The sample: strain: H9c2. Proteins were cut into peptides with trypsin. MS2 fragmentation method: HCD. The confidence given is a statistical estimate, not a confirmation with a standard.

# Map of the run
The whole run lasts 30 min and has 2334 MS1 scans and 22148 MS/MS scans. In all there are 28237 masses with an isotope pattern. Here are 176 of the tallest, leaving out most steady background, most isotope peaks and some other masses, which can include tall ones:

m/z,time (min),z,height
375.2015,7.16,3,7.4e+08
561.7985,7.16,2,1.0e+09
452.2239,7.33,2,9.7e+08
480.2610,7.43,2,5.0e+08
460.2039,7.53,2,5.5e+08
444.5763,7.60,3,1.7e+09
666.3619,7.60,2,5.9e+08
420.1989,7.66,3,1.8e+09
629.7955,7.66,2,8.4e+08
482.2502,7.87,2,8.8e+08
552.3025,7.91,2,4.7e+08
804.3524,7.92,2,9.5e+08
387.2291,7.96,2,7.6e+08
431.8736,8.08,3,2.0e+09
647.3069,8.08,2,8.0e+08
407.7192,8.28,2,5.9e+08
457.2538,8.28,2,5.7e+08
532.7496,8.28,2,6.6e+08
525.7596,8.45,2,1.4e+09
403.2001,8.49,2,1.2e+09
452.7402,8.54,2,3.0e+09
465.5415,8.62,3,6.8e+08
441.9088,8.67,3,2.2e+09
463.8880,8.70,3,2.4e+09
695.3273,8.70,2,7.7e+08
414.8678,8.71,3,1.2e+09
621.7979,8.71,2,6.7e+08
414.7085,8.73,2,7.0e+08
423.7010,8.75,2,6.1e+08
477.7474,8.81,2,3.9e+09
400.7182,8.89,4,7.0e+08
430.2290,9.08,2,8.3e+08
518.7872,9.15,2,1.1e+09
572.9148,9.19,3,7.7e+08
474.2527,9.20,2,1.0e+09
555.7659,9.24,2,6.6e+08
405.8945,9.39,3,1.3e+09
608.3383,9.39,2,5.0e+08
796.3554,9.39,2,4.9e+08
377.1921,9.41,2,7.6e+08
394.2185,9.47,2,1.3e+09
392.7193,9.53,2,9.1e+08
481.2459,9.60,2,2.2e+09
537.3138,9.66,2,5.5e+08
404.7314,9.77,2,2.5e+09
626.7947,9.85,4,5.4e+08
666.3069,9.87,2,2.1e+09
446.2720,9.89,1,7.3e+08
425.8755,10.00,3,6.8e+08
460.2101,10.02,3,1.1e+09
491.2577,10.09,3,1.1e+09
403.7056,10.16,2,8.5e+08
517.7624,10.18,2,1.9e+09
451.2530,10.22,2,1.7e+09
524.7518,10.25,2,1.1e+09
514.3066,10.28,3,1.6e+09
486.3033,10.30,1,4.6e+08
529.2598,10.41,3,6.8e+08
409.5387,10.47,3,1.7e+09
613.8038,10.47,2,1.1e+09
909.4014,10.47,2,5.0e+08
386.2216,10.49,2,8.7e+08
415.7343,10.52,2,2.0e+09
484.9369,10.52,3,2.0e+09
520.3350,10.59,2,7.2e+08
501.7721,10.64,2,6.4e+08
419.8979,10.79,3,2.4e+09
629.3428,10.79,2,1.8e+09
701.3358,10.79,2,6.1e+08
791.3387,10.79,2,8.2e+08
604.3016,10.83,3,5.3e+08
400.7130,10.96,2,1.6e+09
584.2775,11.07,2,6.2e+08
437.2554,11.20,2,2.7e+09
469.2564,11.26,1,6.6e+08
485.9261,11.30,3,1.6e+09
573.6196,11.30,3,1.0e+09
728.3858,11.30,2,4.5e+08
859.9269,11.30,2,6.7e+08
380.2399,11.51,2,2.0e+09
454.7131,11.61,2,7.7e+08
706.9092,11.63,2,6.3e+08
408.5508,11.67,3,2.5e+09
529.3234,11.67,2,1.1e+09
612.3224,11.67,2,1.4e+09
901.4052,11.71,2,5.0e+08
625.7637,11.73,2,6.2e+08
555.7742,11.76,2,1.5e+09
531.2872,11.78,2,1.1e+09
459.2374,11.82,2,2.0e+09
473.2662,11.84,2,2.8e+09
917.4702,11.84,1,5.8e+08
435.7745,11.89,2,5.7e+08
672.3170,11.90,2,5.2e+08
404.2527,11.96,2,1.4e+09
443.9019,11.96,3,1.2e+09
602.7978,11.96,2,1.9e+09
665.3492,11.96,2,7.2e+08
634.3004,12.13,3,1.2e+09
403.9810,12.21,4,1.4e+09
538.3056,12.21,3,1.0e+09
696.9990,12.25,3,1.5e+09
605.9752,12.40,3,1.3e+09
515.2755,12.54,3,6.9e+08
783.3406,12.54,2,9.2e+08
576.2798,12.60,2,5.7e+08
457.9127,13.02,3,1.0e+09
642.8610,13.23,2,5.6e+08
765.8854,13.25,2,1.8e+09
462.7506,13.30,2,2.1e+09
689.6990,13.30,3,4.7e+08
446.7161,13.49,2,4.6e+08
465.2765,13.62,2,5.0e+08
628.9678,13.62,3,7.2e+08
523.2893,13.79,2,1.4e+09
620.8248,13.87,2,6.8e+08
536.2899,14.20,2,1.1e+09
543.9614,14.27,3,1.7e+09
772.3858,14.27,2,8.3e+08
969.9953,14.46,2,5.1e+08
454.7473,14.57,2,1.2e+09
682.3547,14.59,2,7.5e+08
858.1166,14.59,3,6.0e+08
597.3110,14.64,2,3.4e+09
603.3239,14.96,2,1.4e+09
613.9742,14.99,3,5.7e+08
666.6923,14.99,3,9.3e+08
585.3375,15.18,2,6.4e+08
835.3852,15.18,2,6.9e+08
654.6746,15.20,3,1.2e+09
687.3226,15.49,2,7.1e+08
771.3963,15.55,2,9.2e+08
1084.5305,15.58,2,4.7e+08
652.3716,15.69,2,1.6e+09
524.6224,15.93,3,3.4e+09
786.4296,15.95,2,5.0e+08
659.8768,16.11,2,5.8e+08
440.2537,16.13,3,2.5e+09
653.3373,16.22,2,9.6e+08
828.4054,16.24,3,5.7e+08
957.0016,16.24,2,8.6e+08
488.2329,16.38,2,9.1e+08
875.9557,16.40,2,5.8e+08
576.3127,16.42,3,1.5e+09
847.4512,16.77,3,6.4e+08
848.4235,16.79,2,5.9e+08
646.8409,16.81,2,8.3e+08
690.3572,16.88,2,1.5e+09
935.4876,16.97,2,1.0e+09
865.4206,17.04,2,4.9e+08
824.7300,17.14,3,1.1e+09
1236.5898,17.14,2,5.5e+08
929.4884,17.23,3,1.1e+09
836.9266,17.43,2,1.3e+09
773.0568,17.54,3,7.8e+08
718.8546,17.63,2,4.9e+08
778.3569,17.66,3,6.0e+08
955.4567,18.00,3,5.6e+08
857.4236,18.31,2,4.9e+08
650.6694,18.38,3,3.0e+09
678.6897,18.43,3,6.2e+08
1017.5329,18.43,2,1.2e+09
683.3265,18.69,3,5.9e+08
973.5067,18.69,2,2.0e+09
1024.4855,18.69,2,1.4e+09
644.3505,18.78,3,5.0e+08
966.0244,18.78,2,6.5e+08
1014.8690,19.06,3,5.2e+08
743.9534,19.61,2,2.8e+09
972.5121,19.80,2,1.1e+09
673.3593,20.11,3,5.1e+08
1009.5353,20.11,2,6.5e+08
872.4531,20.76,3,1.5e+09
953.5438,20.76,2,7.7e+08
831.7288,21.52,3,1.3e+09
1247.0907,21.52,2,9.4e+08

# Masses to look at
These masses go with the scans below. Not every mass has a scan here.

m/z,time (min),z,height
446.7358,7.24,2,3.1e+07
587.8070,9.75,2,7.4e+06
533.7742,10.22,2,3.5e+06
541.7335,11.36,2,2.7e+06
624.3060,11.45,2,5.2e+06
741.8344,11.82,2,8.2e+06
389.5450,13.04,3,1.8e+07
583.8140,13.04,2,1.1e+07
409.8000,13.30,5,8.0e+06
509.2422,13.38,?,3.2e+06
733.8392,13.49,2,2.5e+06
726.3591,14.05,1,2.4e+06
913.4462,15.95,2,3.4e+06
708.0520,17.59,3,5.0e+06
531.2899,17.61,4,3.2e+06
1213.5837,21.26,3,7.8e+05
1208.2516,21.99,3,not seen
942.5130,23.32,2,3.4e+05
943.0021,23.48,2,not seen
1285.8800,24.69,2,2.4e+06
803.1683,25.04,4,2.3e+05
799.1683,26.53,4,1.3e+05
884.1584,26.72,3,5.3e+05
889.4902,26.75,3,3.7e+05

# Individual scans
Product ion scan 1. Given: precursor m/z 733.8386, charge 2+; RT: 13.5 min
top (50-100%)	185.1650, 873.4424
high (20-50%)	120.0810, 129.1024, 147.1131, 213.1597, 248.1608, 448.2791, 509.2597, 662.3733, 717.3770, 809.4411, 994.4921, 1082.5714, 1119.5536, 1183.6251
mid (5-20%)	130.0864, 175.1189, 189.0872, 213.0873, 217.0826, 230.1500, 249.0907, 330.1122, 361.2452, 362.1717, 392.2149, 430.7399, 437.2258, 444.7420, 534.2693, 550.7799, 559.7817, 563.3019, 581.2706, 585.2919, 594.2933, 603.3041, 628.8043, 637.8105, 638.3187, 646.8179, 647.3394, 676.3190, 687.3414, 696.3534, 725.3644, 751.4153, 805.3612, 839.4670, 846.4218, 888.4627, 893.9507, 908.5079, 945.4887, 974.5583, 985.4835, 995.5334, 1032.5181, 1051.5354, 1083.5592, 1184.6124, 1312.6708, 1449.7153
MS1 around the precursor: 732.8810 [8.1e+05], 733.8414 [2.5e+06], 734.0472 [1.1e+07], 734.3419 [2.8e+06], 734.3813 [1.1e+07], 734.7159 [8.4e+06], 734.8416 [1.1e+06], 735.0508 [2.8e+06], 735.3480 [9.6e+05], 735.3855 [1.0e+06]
Possible sequences: {"DTMSSVEPDISSAK": "firm"}
Peaks accounted for: 129.1024 [y1-18], 130.0864 [y1-17], 147.1131 [y1], 189.0872 [a2], 217.0826 [b2], 330.1122 [b3-18], 392.2149 [y4], 603.3041 [y6-17], 676.3190 [y13^2], 717.3770 [y7], 846.4218 [y8], 945.4887 [y9], 1032.5181 [y10], 1119.5536 [y11]
Probably co-isolated: LVSNHSLHETSSVFVDSLTK, charge 3, m/z 734.05; its peaks: 213.1597 [b2], 248.1608 [y2], 361.2452 [y3], 448.2791 [y4], 563.3019 [y5], 662.3733 [y6], 751.4153 [b7], 809.4411 [y7], 908.5079 [y8], 1082.5714 [y10], 1183.6251 [y11], 1312.6708 [y12], 1449.7153 [y13]

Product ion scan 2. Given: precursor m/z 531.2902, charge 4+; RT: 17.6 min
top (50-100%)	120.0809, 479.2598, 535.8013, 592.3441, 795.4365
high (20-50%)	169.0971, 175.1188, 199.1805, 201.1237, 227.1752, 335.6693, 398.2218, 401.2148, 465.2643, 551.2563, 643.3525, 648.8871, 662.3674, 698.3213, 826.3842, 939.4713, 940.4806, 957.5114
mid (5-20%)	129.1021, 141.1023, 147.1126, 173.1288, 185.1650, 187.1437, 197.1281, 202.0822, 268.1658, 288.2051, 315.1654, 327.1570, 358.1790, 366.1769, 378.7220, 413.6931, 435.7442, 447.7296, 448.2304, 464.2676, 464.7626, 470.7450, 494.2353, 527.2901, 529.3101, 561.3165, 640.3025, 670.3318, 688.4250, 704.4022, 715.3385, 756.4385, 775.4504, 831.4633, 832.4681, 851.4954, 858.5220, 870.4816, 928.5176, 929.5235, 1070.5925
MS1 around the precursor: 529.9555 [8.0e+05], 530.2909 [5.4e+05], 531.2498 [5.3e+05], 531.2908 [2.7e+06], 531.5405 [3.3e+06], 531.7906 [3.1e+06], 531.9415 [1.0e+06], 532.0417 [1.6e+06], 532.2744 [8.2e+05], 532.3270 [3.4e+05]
Possible sequences: {"DLHQGFQLLLSNLNKPER": "firm"}
Peaks accounted for: 120.0809 [F immonium], 175.1188 [y1], 199.1805 [internal LL-28], 201.1237 [a2], 202.0822 [internal SN], 227.1752 [internal LL], 315.1654 [internal LSN], 366.1769 [b3], 378.7220 [y6^2], 401.2148 [y3], 413.6931 [b7^2], 435.7442 [y7^2], 470.7450 [y8-17^2], 479.2598 [y8^2], 494.2353 [b4], 527.2901 [y9-17^2], 529.3101 [y4], 535.8013 [y9^2], 551.2563 [b5], 592.3441 [y10^2], 643.3525 [y5], 648.8871 [y11^2], 670.3318 [a6], 698.3213 [b6], 704.4022 [y12-17^2], 756.4385 [y6], 826.3842 [b7], 870.4816 [y7], 939.4713 [b8], 940.4806 [y8-17], 957.5114 [y8], 1070.5925 [y9]

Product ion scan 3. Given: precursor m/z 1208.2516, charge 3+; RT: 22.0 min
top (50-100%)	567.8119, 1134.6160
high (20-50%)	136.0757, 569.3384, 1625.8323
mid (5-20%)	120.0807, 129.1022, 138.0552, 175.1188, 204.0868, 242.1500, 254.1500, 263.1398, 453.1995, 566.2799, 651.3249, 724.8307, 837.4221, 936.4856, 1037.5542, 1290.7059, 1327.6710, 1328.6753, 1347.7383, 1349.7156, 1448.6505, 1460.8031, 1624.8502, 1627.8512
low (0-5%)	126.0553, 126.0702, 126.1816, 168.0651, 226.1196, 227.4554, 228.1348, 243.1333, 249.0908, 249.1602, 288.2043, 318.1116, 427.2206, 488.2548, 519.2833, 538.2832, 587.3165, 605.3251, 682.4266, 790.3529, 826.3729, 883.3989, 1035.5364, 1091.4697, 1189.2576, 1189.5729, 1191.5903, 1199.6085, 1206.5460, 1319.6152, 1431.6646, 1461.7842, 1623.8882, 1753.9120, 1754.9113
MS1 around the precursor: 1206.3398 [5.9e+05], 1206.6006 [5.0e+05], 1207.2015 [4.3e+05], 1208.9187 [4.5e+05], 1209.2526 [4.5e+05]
Possible sequences: {"ATVFSVDQDNELEMADAYYLGGVPPEELPPSLR": "good"}
Peaks accounted for: 120.0807 [F immonium], 136.0757 [Y immonium], 175.1188 [y1], 228.1348 [y4-17^2], 243.1333 [internal EL], 254.1500 [b3-18], 288.2043 [y2], 318.1116 [internal MAD], 453.1995 [internal PPEE], 488.2548 [b5-18], 519.2833 [y9^2], 566.2799 [internal PPEEL], 567.8119 [y10^2], 569.3384 [y5], 587.3165 [b6-18], 605.3251 [b6], 682.4266 [y6], 1037.5542 [y9], 1134.6160 [y10], 1206.5460 [b11], 1290.7059 [y12], 1319.6152 [b12], 1347.7383 [y13], 1448.6505 [b13], 1460.8031 [y14], 1623.8882 [y15]

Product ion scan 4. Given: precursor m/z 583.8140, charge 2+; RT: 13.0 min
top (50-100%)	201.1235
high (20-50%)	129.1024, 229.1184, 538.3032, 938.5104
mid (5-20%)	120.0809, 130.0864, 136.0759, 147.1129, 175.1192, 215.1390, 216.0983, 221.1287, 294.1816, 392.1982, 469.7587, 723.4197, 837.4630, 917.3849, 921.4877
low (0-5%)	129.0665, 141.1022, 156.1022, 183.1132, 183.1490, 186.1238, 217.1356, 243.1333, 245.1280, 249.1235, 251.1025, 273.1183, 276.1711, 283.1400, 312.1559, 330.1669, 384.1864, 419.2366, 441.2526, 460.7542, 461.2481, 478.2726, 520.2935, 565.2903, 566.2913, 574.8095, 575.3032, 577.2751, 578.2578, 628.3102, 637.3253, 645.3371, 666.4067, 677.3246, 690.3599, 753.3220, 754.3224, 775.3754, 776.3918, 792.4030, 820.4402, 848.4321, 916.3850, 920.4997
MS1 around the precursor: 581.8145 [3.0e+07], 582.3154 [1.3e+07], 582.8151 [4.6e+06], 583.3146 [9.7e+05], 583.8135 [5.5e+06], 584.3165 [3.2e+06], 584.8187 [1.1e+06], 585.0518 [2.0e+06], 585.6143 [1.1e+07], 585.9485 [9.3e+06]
Possible sequences: {"DITNGKPFFK": "firm"}
Peaks accounted for: 120.0809 [F immonium], 129.1024 [y1-18], 130.0864 [y1-17], 147.1129 [y1], 186.1238 [internal GK], 201.1235 [a2], 215.1390 [internal IT], 216.0983 [internal TN], 217.1356 [internal PF-28], 229.1184 [b2], 245.1280 [internal PF], 273.1183 [internal TNG], 276.1711 [y2-18], 294.1816 [y2], 312.1559 [b3-18], 330.1669 [b3], 392.1982 [internal PFF], 419.2366 [y7^2], 441.2526 [y3], 460.7542 [y8-18^2], 461.2481 [y8-17^2], 469.7587 [y8^2], 520.2935 [y4-18], 538.3032 [y4], 574.8095 [precursor-18^2], 575.3032 [precursor-17^2], 723.4197 [y6], 820.4402 [y7-17], 837.4630 [y7], 920.4997 [y8-18], 921.4877 [y8-17], 938.5104 [y8]

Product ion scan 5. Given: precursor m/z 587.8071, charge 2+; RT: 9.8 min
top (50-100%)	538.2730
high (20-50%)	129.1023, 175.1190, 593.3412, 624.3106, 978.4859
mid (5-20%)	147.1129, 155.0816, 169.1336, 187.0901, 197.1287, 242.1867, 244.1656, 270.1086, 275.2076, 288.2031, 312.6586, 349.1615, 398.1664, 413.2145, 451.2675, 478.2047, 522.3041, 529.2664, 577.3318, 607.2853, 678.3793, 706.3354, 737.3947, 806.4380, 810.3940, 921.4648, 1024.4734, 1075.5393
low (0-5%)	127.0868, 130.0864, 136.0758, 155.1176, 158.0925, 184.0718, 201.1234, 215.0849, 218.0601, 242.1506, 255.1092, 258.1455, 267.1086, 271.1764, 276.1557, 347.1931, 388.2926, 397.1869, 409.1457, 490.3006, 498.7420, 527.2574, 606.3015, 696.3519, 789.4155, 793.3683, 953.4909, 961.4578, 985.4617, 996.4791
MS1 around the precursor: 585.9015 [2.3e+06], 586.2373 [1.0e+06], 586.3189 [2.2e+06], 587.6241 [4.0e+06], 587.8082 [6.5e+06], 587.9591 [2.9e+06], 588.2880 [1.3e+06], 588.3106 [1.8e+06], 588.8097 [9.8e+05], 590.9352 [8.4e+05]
Possible sequences: {"VPGDQTSTTIR": "firm"}
Peaks accounted for: 127.0868 [internal PG-28], 155.0816 [internal PG], 158.0925 [y1-17], 169.1336 [a2], 175.1190 [y1], 197.1287 [b2], 270.1086 [internal PGD], 271.1764 [y2-17], 288.2031 [y2], 398.1664 [internal PGDQ], 490.3006 [y4], 529.2664 [y10-18^2], 538.2730 [y10^2], 577.3318 [y5], 678.3793 [y6], 789.4155 [y7-17], 806.4380 [y7], 921.4648 [y8], 961.4578 [y9-17], 978.4859 [y9], 1075.5393 [y10]

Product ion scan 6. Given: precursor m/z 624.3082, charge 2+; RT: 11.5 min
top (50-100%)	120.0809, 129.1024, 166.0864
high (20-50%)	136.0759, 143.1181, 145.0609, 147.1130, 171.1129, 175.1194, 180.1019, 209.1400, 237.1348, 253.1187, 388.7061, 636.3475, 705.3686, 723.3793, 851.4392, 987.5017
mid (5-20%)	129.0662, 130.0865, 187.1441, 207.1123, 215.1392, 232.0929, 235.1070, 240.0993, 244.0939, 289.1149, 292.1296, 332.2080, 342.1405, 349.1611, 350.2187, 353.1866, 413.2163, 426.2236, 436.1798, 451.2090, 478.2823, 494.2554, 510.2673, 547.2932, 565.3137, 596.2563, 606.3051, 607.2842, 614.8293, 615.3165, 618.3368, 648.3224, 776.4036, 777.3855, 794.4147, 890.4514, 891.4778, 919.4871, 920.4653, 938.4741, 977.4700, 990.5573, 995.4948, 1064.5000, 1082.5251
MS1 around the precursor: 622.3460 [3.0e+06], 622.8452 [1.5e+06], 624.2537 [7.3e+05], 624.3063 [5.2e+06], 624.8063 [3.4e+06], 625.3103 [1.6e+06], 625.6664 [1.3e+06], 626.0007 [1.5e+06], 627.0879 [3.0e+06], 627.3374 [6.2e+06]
Possible sequences: {"HVLQSASAGSGSF": "firm"}
Peaks accounted for: 120.0809 [F immonium], 129.0662 [internal AG], 145.0609 [internal GS], 166.0864 [y1], 209.1400 [a2], 232.0929 [internal SGS], 235.1070 [y2-18], 237.1348 [b2], 253.1187 [y2], 289.1149 [internal GSGS], 292.1296 [y3-18], 332.2080 [b3-18], 350.2187 [b3], 353.1866 [b7-18^2], 388.7061 [b8-18^2], 426.2236 [b9^2], 436.1798 [y5-18], 478.2823 [b4], 565.3137 [b5], 618.3368 [b6-18], 636.3475 [b6], 705.3686 [b7-18], 723.3793 [b7], 776.4036 [b8-18], 777.3855 [b8-17], 794.4147 [b8], 851.4392 [b9], 920.4653 [b10-18], 938.4741 [b10], 995.4948 [b11], 1082.5251 [b12]

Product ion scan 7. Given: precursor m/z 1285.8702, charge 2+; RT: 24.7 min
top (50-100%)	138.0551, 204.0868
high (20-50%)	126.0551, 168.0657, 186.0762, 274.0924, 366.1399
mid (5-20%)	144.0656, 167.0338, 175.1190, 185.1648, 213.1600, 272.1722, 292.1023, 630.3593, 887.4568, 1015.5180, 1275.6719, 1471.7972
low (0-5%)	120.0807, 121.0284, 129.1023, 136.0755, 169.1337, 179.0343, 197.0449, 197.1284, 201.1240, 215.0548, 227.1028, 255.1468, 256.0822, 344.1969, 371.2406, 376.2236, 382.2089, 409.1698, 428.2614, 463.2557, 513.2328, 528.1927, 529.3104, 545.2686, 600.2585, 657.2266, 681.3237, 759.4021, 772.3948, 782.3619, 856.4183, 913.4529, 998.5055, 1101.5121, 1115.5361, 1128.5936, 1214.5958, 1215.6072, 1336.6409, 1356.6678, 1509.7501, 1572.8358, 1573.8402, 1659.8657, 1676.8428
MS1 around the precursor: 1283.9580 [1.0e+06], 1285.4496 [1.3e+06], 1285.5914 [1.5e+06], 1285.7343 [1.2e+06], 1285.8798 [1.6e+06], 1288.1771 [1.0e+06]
Possible sequences: none found

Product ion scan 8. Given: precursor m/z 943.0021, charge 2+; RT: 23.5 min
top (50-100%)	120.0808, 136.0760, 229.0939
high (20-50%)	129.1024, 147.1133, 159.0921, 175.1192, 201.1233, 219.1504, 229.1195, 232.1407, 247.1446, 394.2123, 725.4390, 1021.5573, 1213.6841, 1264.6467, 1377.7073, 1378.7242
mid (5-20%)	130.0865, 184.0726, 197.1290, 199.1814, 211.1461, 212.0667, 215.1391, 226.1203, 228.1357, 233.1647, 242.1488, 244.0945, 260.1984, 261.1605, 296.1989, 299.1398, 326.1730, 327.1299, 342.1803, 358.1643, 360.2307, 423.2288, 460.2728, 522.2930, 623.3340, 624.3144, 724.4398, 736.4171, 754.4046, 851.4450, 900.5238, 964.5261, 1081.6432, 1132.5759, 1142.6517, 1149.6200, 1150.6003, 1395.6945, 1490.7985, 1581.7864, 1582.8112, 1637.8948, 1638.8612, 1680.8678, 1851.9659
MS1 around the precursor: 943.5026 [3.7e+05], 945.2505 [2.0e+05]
Possible sequences: {"FVFLLDQGLDIYVWR picked at isotope +1": "firm"}
Peaks accounted for: 120.0808 [F immonium], 136.0760 [Y immonium], 159.0921 [W immonium], 175.1192 [y1], 201.1233 [internal LD-28], 219.1504 [a2], 229.1195 [internal LD], 233.1647 [internal FL-28], 244.0945 [internal DQ], 247.1446 [b2], 261.1605 [internal FL], 360.2307 [internal VFL], 394.2123 [b3], 460.2728 [y3], 623.3340 [y4], 624.3144 [y10-17^2], 736.4171 [y5], 851.4450 [y6], 964.5261 [y7], 1021.5573 [y8], 1132.5759 [y9-17], 1149.6200 [y9], 1264.6467 [y10], 1377.7073 [y11], 1490.7985 [y12], 1637.8948 [y13]

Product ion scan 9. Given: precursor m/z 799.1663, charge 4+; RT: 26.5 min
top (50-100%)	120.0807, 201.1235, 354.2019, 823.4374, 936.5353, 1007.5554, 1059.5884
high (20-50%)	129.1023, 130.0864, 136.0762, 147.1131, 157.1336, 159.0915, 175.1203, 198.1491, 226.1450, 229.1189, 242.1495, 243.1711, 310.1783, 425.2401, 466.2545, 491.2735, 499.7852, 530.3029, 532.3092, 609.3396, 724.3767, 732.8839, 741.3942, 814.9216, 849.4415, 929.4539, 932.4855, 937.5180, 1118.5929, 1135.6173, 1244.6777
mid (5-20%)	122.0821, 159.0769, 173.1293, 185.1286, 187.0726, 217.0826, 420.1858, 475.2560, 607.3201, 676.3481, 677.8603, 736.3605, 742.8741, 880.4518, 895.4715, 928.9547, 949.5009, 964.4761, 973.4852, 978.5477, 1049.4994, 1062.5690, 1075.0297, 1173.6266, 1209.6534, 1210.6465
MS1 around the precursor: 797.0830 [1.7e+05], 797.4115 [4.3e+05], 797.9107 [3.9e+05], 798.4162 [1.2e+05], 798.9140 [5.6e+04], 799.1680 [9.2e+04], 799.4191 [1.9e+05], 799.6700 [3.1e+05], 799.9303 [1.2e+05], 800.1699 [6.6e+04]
Possible sequences: {"QHKLEEALLFSGQFMDALQALVDWLYK": "firm"}
Peaks accounted for: 120.0807 [F immonium], 129.1023 [y1-18], 130.0864 [y1-17], 136.0762 [Y immonium], 147.1131 [y1], 157.1336 [internal AL-28], 159.0769 [internal DA-28], 159.0915 [W immonium], 185.1286 [internal AL], 187.0726 [internal DA], 242.1495 [internal LQ], 310.1783 [y2], 420.1858 [internal FSGQ], 466.2545 [b8-18^2], 475.2560 [b8^2], 609.3396 [y4], 724.3767 [y5], 732.8839 [b13-17^2], 741.3942 [b13^2], 814.9216 [b14^2], 823.4374 [y6], 880.4518 [b15^2], 928.9547 [b16-18^2], 929.4539 [b16-17^2], 932.4855 [b8-17], 936.5353 [y7], 949.5009 [b8], 964.4761 [b17-18^2], 973.4852 [b17^2], 1007.5554 [y8], 1118.5929 [y9-17], 1135.6173 [y9], 1209.6534 [b10], 1210.6465 [b10 iso1]

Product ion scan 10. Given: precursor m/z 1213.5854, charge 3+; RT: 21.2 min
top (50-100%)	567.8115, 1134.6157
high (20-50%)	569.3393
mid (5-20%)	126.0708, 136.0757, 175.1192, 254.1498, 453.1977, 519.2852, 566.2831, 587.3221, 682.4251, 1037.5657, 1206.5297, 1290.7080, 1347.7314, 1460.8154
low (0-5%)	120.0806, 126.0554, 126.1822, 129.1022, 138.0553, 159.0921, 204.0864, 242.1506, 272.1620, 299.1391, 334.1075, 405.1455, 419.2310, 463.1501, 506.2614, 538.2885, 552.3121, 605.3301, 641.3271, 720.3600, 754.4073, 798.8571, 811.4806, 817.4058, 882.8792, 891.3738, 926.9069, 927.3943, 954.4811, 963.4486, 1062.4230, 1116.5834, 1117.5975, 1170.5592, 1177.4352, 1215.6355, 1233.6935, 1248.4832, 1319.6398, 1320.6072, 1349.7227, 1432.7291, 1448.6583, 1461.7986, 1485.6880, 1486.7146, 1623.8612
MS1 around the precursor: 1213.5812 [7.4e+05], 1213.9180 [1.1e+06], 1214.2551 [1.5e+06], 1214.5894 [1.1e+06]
Compared with scan 3, the neutral mass is about 16.00 Da heavier. Recurring here: scan 3's y9, y9^2, y10, y10^2, y12, y13, y14 and y15.
Possible sequences: {"ATVFSVDQDNELEM[+15.9949]ADAYYLGGVPPEELPPSLR": "firm"}
Peaks accounted for: 120.0806 [F immonium], 136.0757 [Y immonium], 175.1192 [y1], 254.1498 [b3-18], 272.1620 [b3], 334.1075 [internal M[+15.9949]AD], 405.1455 [internal M[+15.9949]ADA], 419.2310 [b4], 453.1977 [internal PPEE], 463.1501 [internal EM[+15.9949]AD], 506.2614 [b5], 519.2852 [y9^2], 552.3121 [y5-17], 566.2831 [internal PPEEL], 567.8115 [y10^2], 569.3393 [y5], 587.3221 [b6-18], 605.3301 [b6], 682.4251 [y6], 720.3600 [b7], 963.4486 [b9], 1037.5657 [y9], 1117.5975 [y10-17], 1134.6157 [y10], 1206.5297 [b11], 1233.6935 [y11], 1290.7080 [y12], 1347.7314 [y13], 1448.6583 [b13], 1460.8154 [y14], 1623.8612 [y15]

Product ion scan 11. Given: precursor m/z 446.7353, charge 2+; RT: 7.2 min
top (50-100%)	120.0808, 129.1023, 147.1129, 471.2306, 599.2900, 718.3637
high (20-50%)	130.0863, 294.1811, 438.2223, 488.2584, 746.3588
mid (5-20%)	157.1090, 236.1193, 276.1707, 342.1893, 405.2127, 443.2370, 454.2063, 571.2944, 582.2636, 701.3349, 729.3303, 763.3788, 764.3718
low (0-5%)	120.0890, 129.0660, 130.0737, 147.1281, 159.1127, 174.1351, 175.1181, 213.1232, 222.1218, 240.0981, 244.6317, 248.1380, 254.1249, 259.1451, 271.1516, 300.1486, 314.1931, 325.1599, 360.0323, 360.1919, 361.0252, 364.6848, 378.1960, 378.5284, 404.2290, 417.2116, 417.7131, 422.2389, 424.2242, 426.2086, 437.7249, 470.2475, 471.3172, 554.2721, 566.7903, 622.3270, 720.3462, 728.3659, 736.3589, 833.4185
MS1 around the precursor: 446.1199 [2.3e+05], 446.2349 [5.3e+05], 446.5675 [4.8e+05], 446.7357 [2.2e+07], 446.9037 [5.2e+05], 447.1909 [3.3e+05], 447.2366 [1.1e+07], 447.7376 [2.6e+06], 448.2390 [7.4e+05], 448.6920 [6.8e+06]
Possible sequences: {"RNAEQFK": "firm"}
Peaks accounted for: 120.0808 [F immonium], 129.1023 [y1-18], 130.0863 [y1-17], 147.1129 [y1], 236.1193 [b4^2], 254.1249 [b2-17], 271.1516 [b2], 276.1707 [y2-18], 294.1811 [y2], 300.1486 [b5^2], 314.1931 [a3], 325.1599 [b3-17], 342.1893 [b3], 404.2290 [y3-18], 405.2127 [y3-17], 422.2389 [y3], 438.2223 [precursor-17^2], 443.2370 [a4], 454.2063 [b4-17], 471.2306 [b4], 571.2944 [a5], 582.2636 [b5-17], 599.2900 [b5], 718.3637 [a6], 729.3303 [b6-17], 736.3589 [y6], 746.3588 [b6]

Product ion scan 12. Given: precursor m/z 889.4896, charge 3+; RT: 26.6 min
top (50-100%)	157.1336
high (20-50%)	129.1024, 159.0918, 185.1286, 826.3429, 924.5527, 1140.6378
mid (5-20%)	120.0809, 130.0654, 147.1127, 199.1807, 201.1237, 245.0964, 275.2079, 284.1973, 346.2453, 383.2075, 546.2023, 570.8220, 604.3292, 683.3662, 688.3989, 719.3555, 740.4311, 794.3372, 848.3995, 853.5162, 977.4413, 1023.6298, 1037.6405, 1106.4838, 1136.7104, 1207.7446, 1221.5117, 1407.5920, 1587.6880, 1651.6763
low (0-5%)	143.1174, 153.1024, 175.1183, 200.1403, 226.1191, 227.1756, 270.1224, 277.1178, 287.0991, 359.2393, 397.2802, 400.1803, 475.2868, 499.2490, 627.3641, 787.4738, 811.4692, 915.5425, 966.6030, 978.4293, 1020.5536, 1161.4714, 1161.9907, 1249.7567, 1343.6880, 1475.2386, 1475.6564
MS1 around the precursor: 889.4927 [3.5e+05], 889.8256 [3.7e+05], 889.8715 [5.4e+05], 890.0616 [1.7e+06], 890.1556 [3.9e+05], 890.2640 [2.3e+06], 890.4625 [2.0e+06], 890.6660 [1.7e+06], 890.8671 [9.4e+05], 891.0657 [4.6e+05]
Possible sequences: {"SIIM[+15.9949]YLTSLFEVLPQQVTIDAIR": "good"}
Peaks accounted for: 120.0809 [F immonium], 175.1183 [y1], 201.1237 [b2], 359.2393 [y3], 570.8220 [y10^2], 627.3641 [y11^2], 688.3989 [y6], 787.4738 [y7], 1020.5536 [b9-18], 1140.6378 [y10]
Probably co-isolated: AIVDGNLKLILGLIWTLILHYSISM[+15.9949]PM[+15.9949]WDEEEDEEAKK, charge 5, m/z 889.86; its peaks: 147.1127 [y1], 185.1286 [b2], 275.2079 [y2], 284.1973 [b3], 346.2453 [y3], 475.2868 [y4], 604.3292 [y5], 719.3555 [y6], 811.4692 [b8], 848.3995 [y7], 924.5527 [b9], 977.4413 [y8], 1037.6405 [b10], 1106.4838 [y9], 1207.7446 [b12], 1221.5117 [y10], 1407.5920 [y11], 1651.6763 [y13]

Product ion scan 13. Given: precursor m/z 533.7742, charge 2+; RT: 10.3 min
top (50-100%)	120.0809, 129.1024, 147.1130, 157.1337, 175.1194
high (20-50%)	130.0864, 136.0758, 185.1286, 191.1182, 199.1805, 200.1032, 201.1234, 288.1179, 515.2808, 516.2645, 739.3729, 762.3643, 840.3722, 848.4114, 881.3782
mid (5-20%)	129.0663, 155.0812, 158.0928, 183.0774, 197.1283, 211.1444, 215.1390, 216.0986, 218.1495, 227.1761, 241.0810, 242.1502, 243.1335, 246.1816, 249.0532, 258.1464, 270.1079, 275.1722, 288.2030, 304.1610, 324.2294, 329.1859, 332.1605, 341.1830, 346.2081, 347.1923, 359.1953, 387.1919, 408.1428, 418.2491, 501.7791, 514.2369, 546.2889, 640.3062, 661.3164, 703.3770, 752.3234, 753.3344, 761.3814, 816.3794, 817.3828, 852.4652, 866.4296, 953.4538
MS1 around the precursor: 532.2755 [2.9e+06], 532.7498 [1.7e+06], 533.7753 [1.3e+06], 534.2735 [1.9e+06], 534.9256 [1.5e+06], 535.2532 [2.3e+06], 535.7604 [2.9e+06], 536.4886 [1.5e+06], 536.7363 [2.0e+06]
Possible sequences: {"ILSNEYEAK": "firm"}
Peaks accounted for: 129.1024 [y1-18], 130.0864 [y1-17], 136.0758 [Y immonium], 147.1130 [y1], 199.1805 [a2], 201.1234 [y2-17], 218.1495 [y2], 227.1761 [b2], 329.1859 [y3-18], 347.1923 [y3], 753.3344 [y6], 840.3722 [y7], 953.4538 [y8]

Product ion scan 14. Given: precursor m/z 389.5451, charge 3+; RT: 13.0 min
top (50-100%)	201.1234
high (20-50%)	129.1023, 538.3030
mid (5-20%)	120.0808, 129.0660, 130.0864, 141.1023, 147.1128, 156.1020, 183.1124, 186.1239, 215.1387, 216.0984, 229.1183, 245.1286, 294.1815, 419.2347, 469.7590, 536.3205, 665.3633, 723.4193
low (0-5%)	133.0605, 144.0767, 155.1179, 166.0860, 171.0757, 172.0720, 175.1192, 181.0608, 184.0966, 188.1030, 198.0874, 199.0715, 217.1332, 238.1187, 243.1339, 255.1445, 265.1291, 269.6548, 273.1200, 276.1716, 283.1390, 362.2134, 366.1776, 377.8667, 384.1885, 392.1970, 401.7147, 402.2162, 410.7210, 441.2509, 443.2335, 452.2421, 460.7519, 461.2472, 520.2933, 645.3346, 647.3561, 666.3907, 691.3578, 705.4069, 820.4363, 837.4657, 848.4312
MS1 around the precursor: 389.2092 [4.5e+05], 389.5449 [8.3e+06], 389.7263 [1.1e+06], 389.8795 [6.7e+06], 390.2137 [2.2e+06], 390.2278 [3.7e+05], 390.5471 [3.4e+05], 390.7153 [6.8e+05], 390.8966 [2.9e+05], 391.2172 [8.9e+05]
Same neutral mass as scan 4, at another charge and at about the same time. Shared peaks include that scan's y1, y2, y3, y4, y6, y7, y7^2 and y8^2.
Possible sequences: {"DITNGKPFFK": "firm"}
Peaks accounted for: 120.0808 [F immonium], 129.1023 [y1-18], 130.0864 [y1-17], 144.0767 [internal NG-28], 147.1128 [y1], 172.0720 [internal NG], 186.1239 [internal GK], 188.1030 [internal TN-28], 198.0874 [internal TN-18], 201.1234 [a2], 215.1387 [internal IT], 216.0984 [internal TN], 217.1332 [internal PF-28], 229.1183 [b2], 245.1286 [internal PF], 269.6548 [y4^2], 273.1200 [internal TNG], 276.1716 [y2-18], 294.1815 [y2], 362.2134 [y6^2], 392.1970 [internal PFF], 410.7210 [y7-17^2], 419.2347 [y7^2], 441.2509 [y3], 460.7519 [y8-18^2], 461.2472 [y8-17^2], 469.7590 [y8^2], 520.2933 [y4-18], 538.3030 [y4], 723.4193 [y6], 820.4363 [y7-17], 837.4657 [y7]

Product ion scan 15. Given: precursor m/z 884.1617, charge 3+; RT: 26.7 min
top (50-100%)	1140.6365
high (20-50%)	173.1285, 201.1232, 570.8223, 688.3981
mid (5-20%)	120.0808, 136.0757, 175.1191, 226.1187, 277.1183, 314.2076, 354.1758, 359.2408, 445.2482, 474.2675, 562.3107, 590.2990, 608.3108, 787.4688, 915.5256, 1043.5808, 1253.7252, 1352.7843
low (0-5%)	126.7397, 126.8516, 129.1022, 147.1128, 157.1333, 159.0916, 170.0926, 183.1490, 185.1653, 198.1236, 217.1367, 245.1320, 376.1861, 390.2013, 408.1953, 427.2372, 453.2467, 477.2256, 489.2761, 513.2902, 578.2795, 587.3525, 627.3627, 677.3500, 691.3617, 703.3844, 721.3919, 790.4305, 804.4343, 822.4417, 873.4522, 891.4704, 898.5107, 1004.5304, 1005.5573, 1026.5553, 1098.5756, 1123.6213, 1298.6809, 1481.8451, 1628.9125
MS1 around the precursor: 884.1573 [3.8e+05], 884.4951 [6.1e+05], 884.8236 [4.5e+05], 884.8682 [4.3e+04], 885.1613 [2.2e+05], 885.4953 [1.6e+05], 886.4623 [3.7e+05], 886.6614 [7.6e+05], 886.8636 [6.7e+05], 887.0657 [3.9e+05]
Relative to scan 12, this peptide measures about 15.98 Da lighter. Shared peaks include that scan's b2, y1, y3, y6, y7, y10, y10^2 and y11^2.
Possible sequences: {"SIIMYLTSLFEVLPQQVTIDAIR": "good"}
Peaks accounted for: 120.0808 [F immonium], 136.0757 [Y immonium], 173.1285 [a2], 175.1191 [y1], 198.1236 [internal PQ-28], 201.1232 [b2], 217.1367 [internal IM-28], 226.1187 [internal PQ], 245.1320 [internal IM], 277.1183 [internal FE], 314.2076 [b3], 354.1758 [internal PQQ], 359.2408 [y3], 376.1861 [internal FEV], 390.2013 [internal LFE], 408.1953 [internal IMY], 427.2372 [b4-18], 445.2482 [b4], 453.2467 [internal PQQV], 474.2675 [y4], 513.2902 [y9-18^2], 562.3107 [y10-17^2], 570.8223 [y10^2], 587.3525 [y5], 590.2990 [b5-18], 608.3108 [b5], 627.3627 [y11^2], 688.3981 [y6], 703.3844 [b6-18], 721.3919 [b6], 787.4688 [y7], 804.4343 [b7-18], 822.4417 [b7], 891.4704 [b8-18], 915.5256 [y8], 1026.5553 [y9-17], 1043.5808 [y9], 1123.6213 [y10-17], 1140.6365 [y10], 1253.7252 [y11], 1298.6809 [b11], 1352.7843 [y12], 1481.8451 [y13], 1628.9125 [y14]

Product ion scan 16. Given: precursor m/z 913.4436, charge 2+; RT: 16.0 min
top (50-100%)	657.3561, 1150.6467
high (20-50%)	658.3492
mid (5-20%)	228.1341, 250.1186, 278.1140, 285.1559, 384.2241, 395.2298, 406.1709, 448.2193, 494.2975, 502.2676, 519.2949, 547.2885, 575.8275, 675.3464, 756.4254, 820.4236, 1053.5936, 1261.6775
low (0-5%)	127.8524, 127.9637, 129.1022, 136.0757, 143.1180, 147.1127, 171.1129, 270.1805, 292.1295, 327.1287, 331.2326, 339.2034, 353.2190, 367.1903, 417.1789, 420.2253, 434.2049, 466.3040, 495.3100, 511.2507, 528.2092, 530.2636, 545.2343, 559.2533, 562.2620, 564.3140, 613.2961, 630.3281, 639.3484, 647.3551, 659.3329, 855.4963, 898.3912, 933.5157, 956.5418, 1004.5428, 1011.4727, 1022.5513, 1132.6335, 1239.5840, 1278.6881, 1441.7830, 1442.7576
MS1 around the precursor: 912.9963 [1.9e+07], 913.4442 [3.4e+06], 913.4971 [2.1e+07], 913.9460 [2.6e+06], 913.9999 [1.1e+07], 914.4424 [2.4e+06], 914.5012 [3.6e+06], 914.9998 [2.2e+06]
Possible sequences: {"TDLEKDIISDTSGEFR": "tentative"}
Peaks accounted for: 434.2049 [y3-17], 675.3464 [y12-18^2], 898.3912 [y8], 1011.4727 [y9], 1239.5840 [y11]

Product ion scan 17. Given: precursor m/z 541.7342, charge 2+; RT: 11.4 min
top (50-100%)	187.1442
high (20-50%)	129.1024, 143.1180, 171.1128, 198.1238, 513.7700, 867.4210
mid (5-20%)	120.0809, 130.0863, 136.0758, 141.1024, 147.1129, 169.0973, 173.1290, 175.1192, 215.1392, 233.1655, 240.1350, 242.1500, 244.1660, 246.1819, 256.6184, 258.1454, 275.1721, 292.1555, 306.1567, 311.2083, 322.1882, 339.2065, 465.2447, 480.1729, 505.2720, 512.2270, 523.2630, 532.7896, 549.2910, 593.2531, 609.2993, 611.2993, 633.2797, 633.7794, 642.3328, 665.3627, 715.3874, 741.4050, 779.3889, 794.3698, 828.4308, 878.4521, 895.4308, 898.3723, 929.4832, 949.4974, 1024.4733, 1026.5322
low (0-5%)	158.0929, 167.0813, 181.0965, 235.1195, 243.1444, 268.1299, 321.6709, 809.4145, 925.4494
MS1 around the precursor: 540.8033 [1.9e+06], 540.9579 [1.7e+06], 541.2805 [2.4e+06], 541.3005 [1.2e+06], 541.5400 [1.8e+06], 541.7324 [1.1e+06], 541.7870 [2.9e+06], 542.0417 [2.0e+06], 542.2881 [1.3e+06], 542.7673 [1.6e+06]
Possible sequences: {"SPDQFSDMR": "good"}
Peaks accounted for: 120.0809 [F immonium], 158.0929 [y1-17], 167.0813 [b2-18], 175.1192 [y1], 306.1567 [y2], 898.3723 [y7]
Probably co-isolated: EPM[+15.9949]RVPAVAVAPTSVHSSVGR, charge 4, m/z 541.54; its peaks: 505.2720 [y5], 642.3328 [y6], 741.4050 [y7], 828.4308 [y8], 929.4832 [y9], 1026.5322 [y10]

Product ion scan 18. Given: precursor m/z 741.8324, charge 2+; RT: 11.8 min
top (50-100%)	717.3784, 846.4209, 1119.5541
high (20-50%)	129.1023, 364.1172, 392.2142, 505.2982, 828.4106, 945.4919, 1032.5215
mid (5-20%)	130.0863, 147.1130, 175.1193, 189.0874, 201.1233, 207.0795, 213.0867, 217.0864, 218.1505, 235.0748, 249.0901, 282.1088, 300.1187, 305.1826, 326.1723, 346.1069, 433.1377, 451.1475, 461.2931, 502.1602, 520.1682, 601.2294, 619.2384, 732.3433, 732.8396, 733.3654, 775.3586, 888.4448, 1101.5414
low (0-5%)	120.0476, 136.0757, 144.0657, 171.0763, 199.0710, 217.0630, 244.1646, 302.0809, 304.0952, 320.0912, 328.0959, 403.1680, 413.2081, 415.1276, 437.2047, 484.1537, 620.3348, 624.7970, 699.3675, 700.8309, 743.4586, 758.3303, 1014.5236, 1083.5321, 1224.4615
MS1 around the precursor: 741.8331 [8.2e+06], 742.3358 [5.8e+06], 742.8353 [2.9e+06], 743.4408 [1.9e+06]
Compared with scan 1, the neutral mass is about 15.99 Da heavier. The peaks in common include that scan's y1, y4, y7, y8, y9, y10 and y11.
Possible sequences: {"DTM[+15.9949]SSVEPDISSAK": "firm"}
Peaks accounted for: 129.1023 [y1-18], 130.0863 [y1-17], 147.1130 [y1], 189.0874 [a2], 199.0710 [b2-18], 201.1233 [y2-17], 207.0795 [internal M[+15.9949]S-28], 213.0867 [internal PD], 217.0630 [internal M[+15.9949]S-18], 218.1505 [y2], 235.0748 [internal M[+15.9949]S], 249.0901 [internal TM[+15.9949]], 300.1187 [b3-64], 305.1826 [y3], 326.1723 [internal VEP], 346.1069 [b3-18], 364.1172 [b3], 392.2142 [y4], 433.1377 [b4-18], 451.1475 [b4], 505.2982 [y5], 520.1682 [b5-18], 619.2384 [b6-18], 624.7970 [y12-18^2], 699.3675 [y7-18], 717.3784 [y7], 828.4106 [y8-18], 846.4209 [y8], 945.4919 [y9], 1032.5215 [y10], 1101.5414 [y11-18], 1119.5541 [y11]

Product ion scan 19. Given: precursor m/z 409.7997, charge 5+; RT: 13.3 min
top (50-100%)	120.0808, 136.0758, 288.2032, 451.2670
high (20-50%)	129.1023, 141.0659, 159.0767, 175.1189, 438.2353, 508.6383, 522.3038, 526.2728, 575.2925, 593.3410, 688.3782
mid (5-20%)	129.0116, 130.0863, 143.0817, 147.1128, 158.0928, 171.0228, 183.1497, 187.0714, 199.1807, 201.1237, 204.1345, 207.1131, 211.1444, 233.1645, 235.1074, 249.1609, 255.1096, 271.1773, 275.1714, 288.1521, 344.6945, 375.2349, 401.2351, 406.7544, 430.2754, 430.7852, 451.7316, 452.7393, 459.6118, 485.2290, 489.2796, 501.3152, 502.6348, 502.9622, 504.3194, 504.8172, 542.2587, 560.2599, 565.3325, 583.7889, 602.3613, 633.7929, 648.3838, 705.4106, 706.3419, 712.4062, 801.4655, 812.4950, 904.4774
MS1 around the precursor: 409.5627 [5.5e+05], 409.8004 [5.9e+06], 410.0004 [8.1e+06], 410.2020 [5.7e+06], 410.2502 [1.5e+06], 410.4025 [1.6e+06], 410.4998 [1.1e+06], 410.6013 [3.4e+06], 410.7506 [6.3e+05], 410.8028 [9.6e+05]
Possible sequences: not identified

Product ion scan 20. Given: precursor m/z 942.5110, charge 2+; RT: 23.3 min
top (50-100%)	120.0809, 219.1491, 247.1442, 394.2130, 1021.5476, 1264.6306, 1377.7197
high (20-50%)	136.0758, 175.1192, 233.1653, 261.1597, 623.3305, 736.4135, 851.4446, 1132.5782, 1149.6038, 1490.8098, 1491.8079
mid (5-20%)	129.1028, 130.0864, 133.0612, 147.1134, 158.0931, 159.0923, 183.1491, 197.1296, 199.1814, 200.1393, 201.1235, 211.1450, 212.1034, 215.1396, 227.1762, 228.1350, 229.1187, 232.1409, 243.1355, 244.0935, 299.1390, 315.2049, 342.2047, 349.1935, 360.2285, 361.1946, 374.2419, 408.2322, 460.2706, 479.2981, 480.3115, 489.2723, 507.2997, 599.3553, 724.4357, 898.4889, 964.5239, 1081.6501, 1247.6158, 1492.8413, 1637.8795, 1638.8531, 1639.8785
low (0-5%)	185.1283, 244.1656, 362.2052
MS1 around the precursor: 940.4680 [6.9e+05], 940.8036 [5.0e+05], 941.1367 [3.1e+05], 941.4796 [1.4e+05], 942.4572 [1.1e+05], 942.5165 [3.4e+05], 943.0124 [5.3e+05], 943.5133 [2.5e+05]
Possible sequences: {"FVFLLDQGLDIYVWR": "firm"}
Peaks accounted for: 120.0809 [F immonium], 136.0758 [Y immonium], 158.0931 [y1-17], 159.0923 [W immonium], 175.1192 [y1], 199.1814 [internal LL-28], 201.1235 [internal LD-28], 219.1491 [a2], 227.1762 [internal LL], 229.1187 [internal LD], 233.1653 [internal FL-28], 244.0935 [internal DQ], 247.1442 [b2], 261.1597 [internal FL], 342.2047 [internal LLD], 360.2285 [internal VFL], 361.1946 [y2], 374.2419 [internal FLL], 394.2130 [b3], 460.2706 [y3], 489.2723 [internal FLLD], 507.2997 [b4], 623.3305 [y4], 736.4135 [y5], 851.4446 [y6], 964.5239 [y7], 1021.5476 [y8], 1132.5782 [y9-17], 1149.6038 [y9], 1247.6158 [y10-17], 1264.6306 [y10], 1377.7197 [y11], 1490.8098 [y12], 1491.8079 [y12 iso1], 1637.8795 [y13]

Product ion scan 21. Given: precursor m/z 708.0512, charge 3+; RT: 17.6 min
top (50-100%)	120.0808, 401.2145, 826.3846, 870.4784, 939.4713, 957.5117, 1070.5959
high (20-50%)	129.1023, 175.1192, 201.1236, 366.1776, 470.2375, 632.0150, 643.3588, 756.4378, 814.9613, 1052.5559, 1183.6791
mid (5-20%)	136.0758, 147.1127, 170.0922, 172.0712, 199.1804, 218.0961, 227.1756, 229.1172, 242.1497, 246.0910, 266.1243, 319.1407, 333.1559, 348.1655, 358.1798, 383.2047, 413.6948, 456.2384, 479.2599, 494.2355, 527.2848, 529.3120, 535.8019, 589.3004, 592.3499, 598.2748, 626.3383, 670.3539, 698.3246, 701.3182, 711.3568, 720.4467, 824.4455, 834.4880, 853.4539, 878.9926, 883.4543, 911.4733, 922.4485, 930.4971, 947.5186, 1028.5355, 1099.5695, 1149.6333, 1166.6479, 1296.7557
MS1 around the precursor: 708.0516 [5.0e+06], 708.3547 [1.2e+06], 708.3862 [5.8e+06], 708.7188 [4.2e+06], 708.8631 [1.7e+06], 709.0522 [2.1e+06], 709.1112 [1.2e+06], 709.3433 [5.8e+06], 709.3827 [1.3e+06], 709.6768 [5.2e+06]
The same neutral mass as scan 2, at another charge and at about the same time. The peaks in common include that scan's y5, y6, y7, y8, y8^2, y9, y9^2 and y10^2.
Possible sequences: {"DLHQGFQLLLSNLNKPER": "firm"}
Peaks accounted for: 120.0808 [F immonium], 175.1192 [y1], 199.1804 [internal LL-28], 201.1236 [a2], 227.1756 [internal LL], 229.1172 [b2], 242.1497 [internal QL], 266.1243 [internal HQ], 333.1559 [internal QGF], 348.1655 [b3-18], 366.1776 [b3], 383.2047 [y3-18], 401.2145 [y3], 413.6948 [b7^2], 470.2375 [b8^2], 479.2599 [y8^2], 494.2355 [b4], 527.2848 [y9-17^2], 529.3120 [y4], 535.8019 [y9^2], 592.3499 [y10^2], 632.0150 [y16^3], 643.3588 [y5], 698.3246 [b6], 756.4378 [y6], 814.9613 [y14^2], 826.3846 [b7], 853.4539 [y7-17], 870.4784 [y7], 878.9926 [y15^2], 911.4733 [a8], 922.4485 [b8-17], 939.4713 [b8], 947.5186 [y16^2], 957.5117 [y8], 1052.5559 [b9], 1070.5959 [y9], 1166.6479 [y10-17], 1183.6791 [y10], 1296.7557 [y11]

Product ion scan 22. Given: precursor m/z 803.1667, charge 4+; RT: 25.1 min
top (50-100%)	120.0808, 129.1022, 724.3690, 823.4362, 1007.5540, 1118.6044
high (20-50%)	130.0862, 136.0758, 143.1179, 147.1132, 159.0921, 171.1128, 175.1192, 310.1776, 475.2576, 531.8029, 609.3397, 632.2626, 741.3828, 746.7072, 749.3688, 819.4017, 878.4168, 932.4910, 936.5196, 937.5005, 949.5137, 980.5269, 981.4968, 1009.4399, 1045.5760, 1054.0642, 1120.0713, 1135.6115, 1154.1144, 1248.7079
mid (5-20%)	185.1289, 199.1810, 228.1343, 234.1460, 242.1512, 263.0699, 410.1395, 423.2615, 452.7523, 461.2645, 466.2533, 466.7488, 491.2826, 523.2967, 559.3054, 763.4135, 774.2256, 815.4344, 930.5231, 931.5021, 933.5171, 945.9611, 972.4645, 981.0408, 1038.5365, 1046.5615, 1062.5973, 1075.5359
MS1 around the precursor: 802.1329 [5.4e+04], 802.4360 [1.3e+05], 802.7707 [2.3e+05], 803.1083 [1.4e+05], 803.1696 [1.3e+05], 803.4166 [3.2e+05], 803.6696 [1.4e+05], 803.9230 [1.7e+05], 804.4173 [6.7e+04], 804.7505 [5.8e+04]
Against scan 9, the neutral mass is about 16.00 Da heavier. The peaks in common include scan 9's y1, y2, y4, y5, y6, y7, y8 and y9.
Possible sequences: {"QHKLEEALLFSGQFM[+15.9949]DALQALVDWLYK": "firm"}
Peaks accounted for: 120.0808 [F immonium], 129.1022 [y1-18], 130.0862 [y1-17], 136.0758 [Y immonium], 147.1132 [y1], 159.0921 [W immonium], 185.1289 [internal AL], 242.1512 [internal LQ], 263.0699 [internal M[+15.9949]D], 310.1776 [y2], 410.1395 [internal FM[+15.9949]D], 423.2615 [y3], 466.2533 [b8-18^2], 466.7488 [b8-17^2], 475.2576 [b8^2], 531.8029 [b9^2], 559.3054 [y9-18^2], 609.3397 [y4], 724.3690 [y5], 741.3828 [b13^2], 819.4017 [b7-17], 823.4362 [y6], 931.5021 [b8-18], 932.4910 [b8-17], 936.5196 [y7], 945.9611 [b16^2], 949.5137 [b8], 972.4645 [b17-18^2], 1007.5540 [y8], 1045.5760 [b9-17], 1062.5973 [b9], 1118.6044 [y9-17], 1135.6115 [y9], 1248.7079 [y10]

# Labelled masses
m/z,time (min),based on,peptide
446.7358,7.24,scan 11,RNAEQFK
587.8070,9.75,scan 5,VPGDQTSTTIR
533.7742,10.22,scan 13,ILSNEYEAK
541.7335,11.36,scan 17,SPDQFSDMR
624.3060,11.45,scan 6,HVLQSASAGSGSF
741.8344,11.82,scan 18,DTM[+15.9949]SSVEPDISSAK
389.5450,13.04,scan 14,DITNGKPFFK
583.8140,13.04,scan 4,DITNGKPFFK
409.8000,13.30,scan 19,unassigned
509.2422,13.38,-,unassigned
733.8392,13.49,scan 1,DTMSSVEPDISSAK
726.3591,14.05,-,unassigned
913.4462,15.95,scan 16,TDLEKDIISDTSGEFR (uncertain)
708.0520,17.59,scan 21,DLHQGFQLLLSNLNKPER
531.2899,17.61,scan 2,DLHQGFQLLLSNLNKPER
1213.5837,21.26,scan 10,ATVFSVDQDNELEM[+15.9949]ADAYYLGGVPPEELPPSLR
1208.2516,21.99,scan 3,ATVFSVDQDNELEMADAYYLGGVPPEELPPSLR
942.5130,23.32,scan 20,FVFLLDQGLDIYVWR
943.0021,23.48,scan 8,FVFLLDQGLDIYVWR picked at isotope +1
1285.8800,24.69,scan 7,unassigned
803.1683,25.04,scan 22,QHKLEEALLFSGQFM[+15.9949]DALQALVDWLYK
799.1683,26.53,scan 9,QHKLEEALLFSGQFMDALQALVDWLYK
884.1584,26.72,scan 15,SIIMYLTSLFEVLPQQVTIDAIR
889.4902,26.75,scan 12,SIIM[+15.9949]YLTSLFEVLPQQVTIDAIR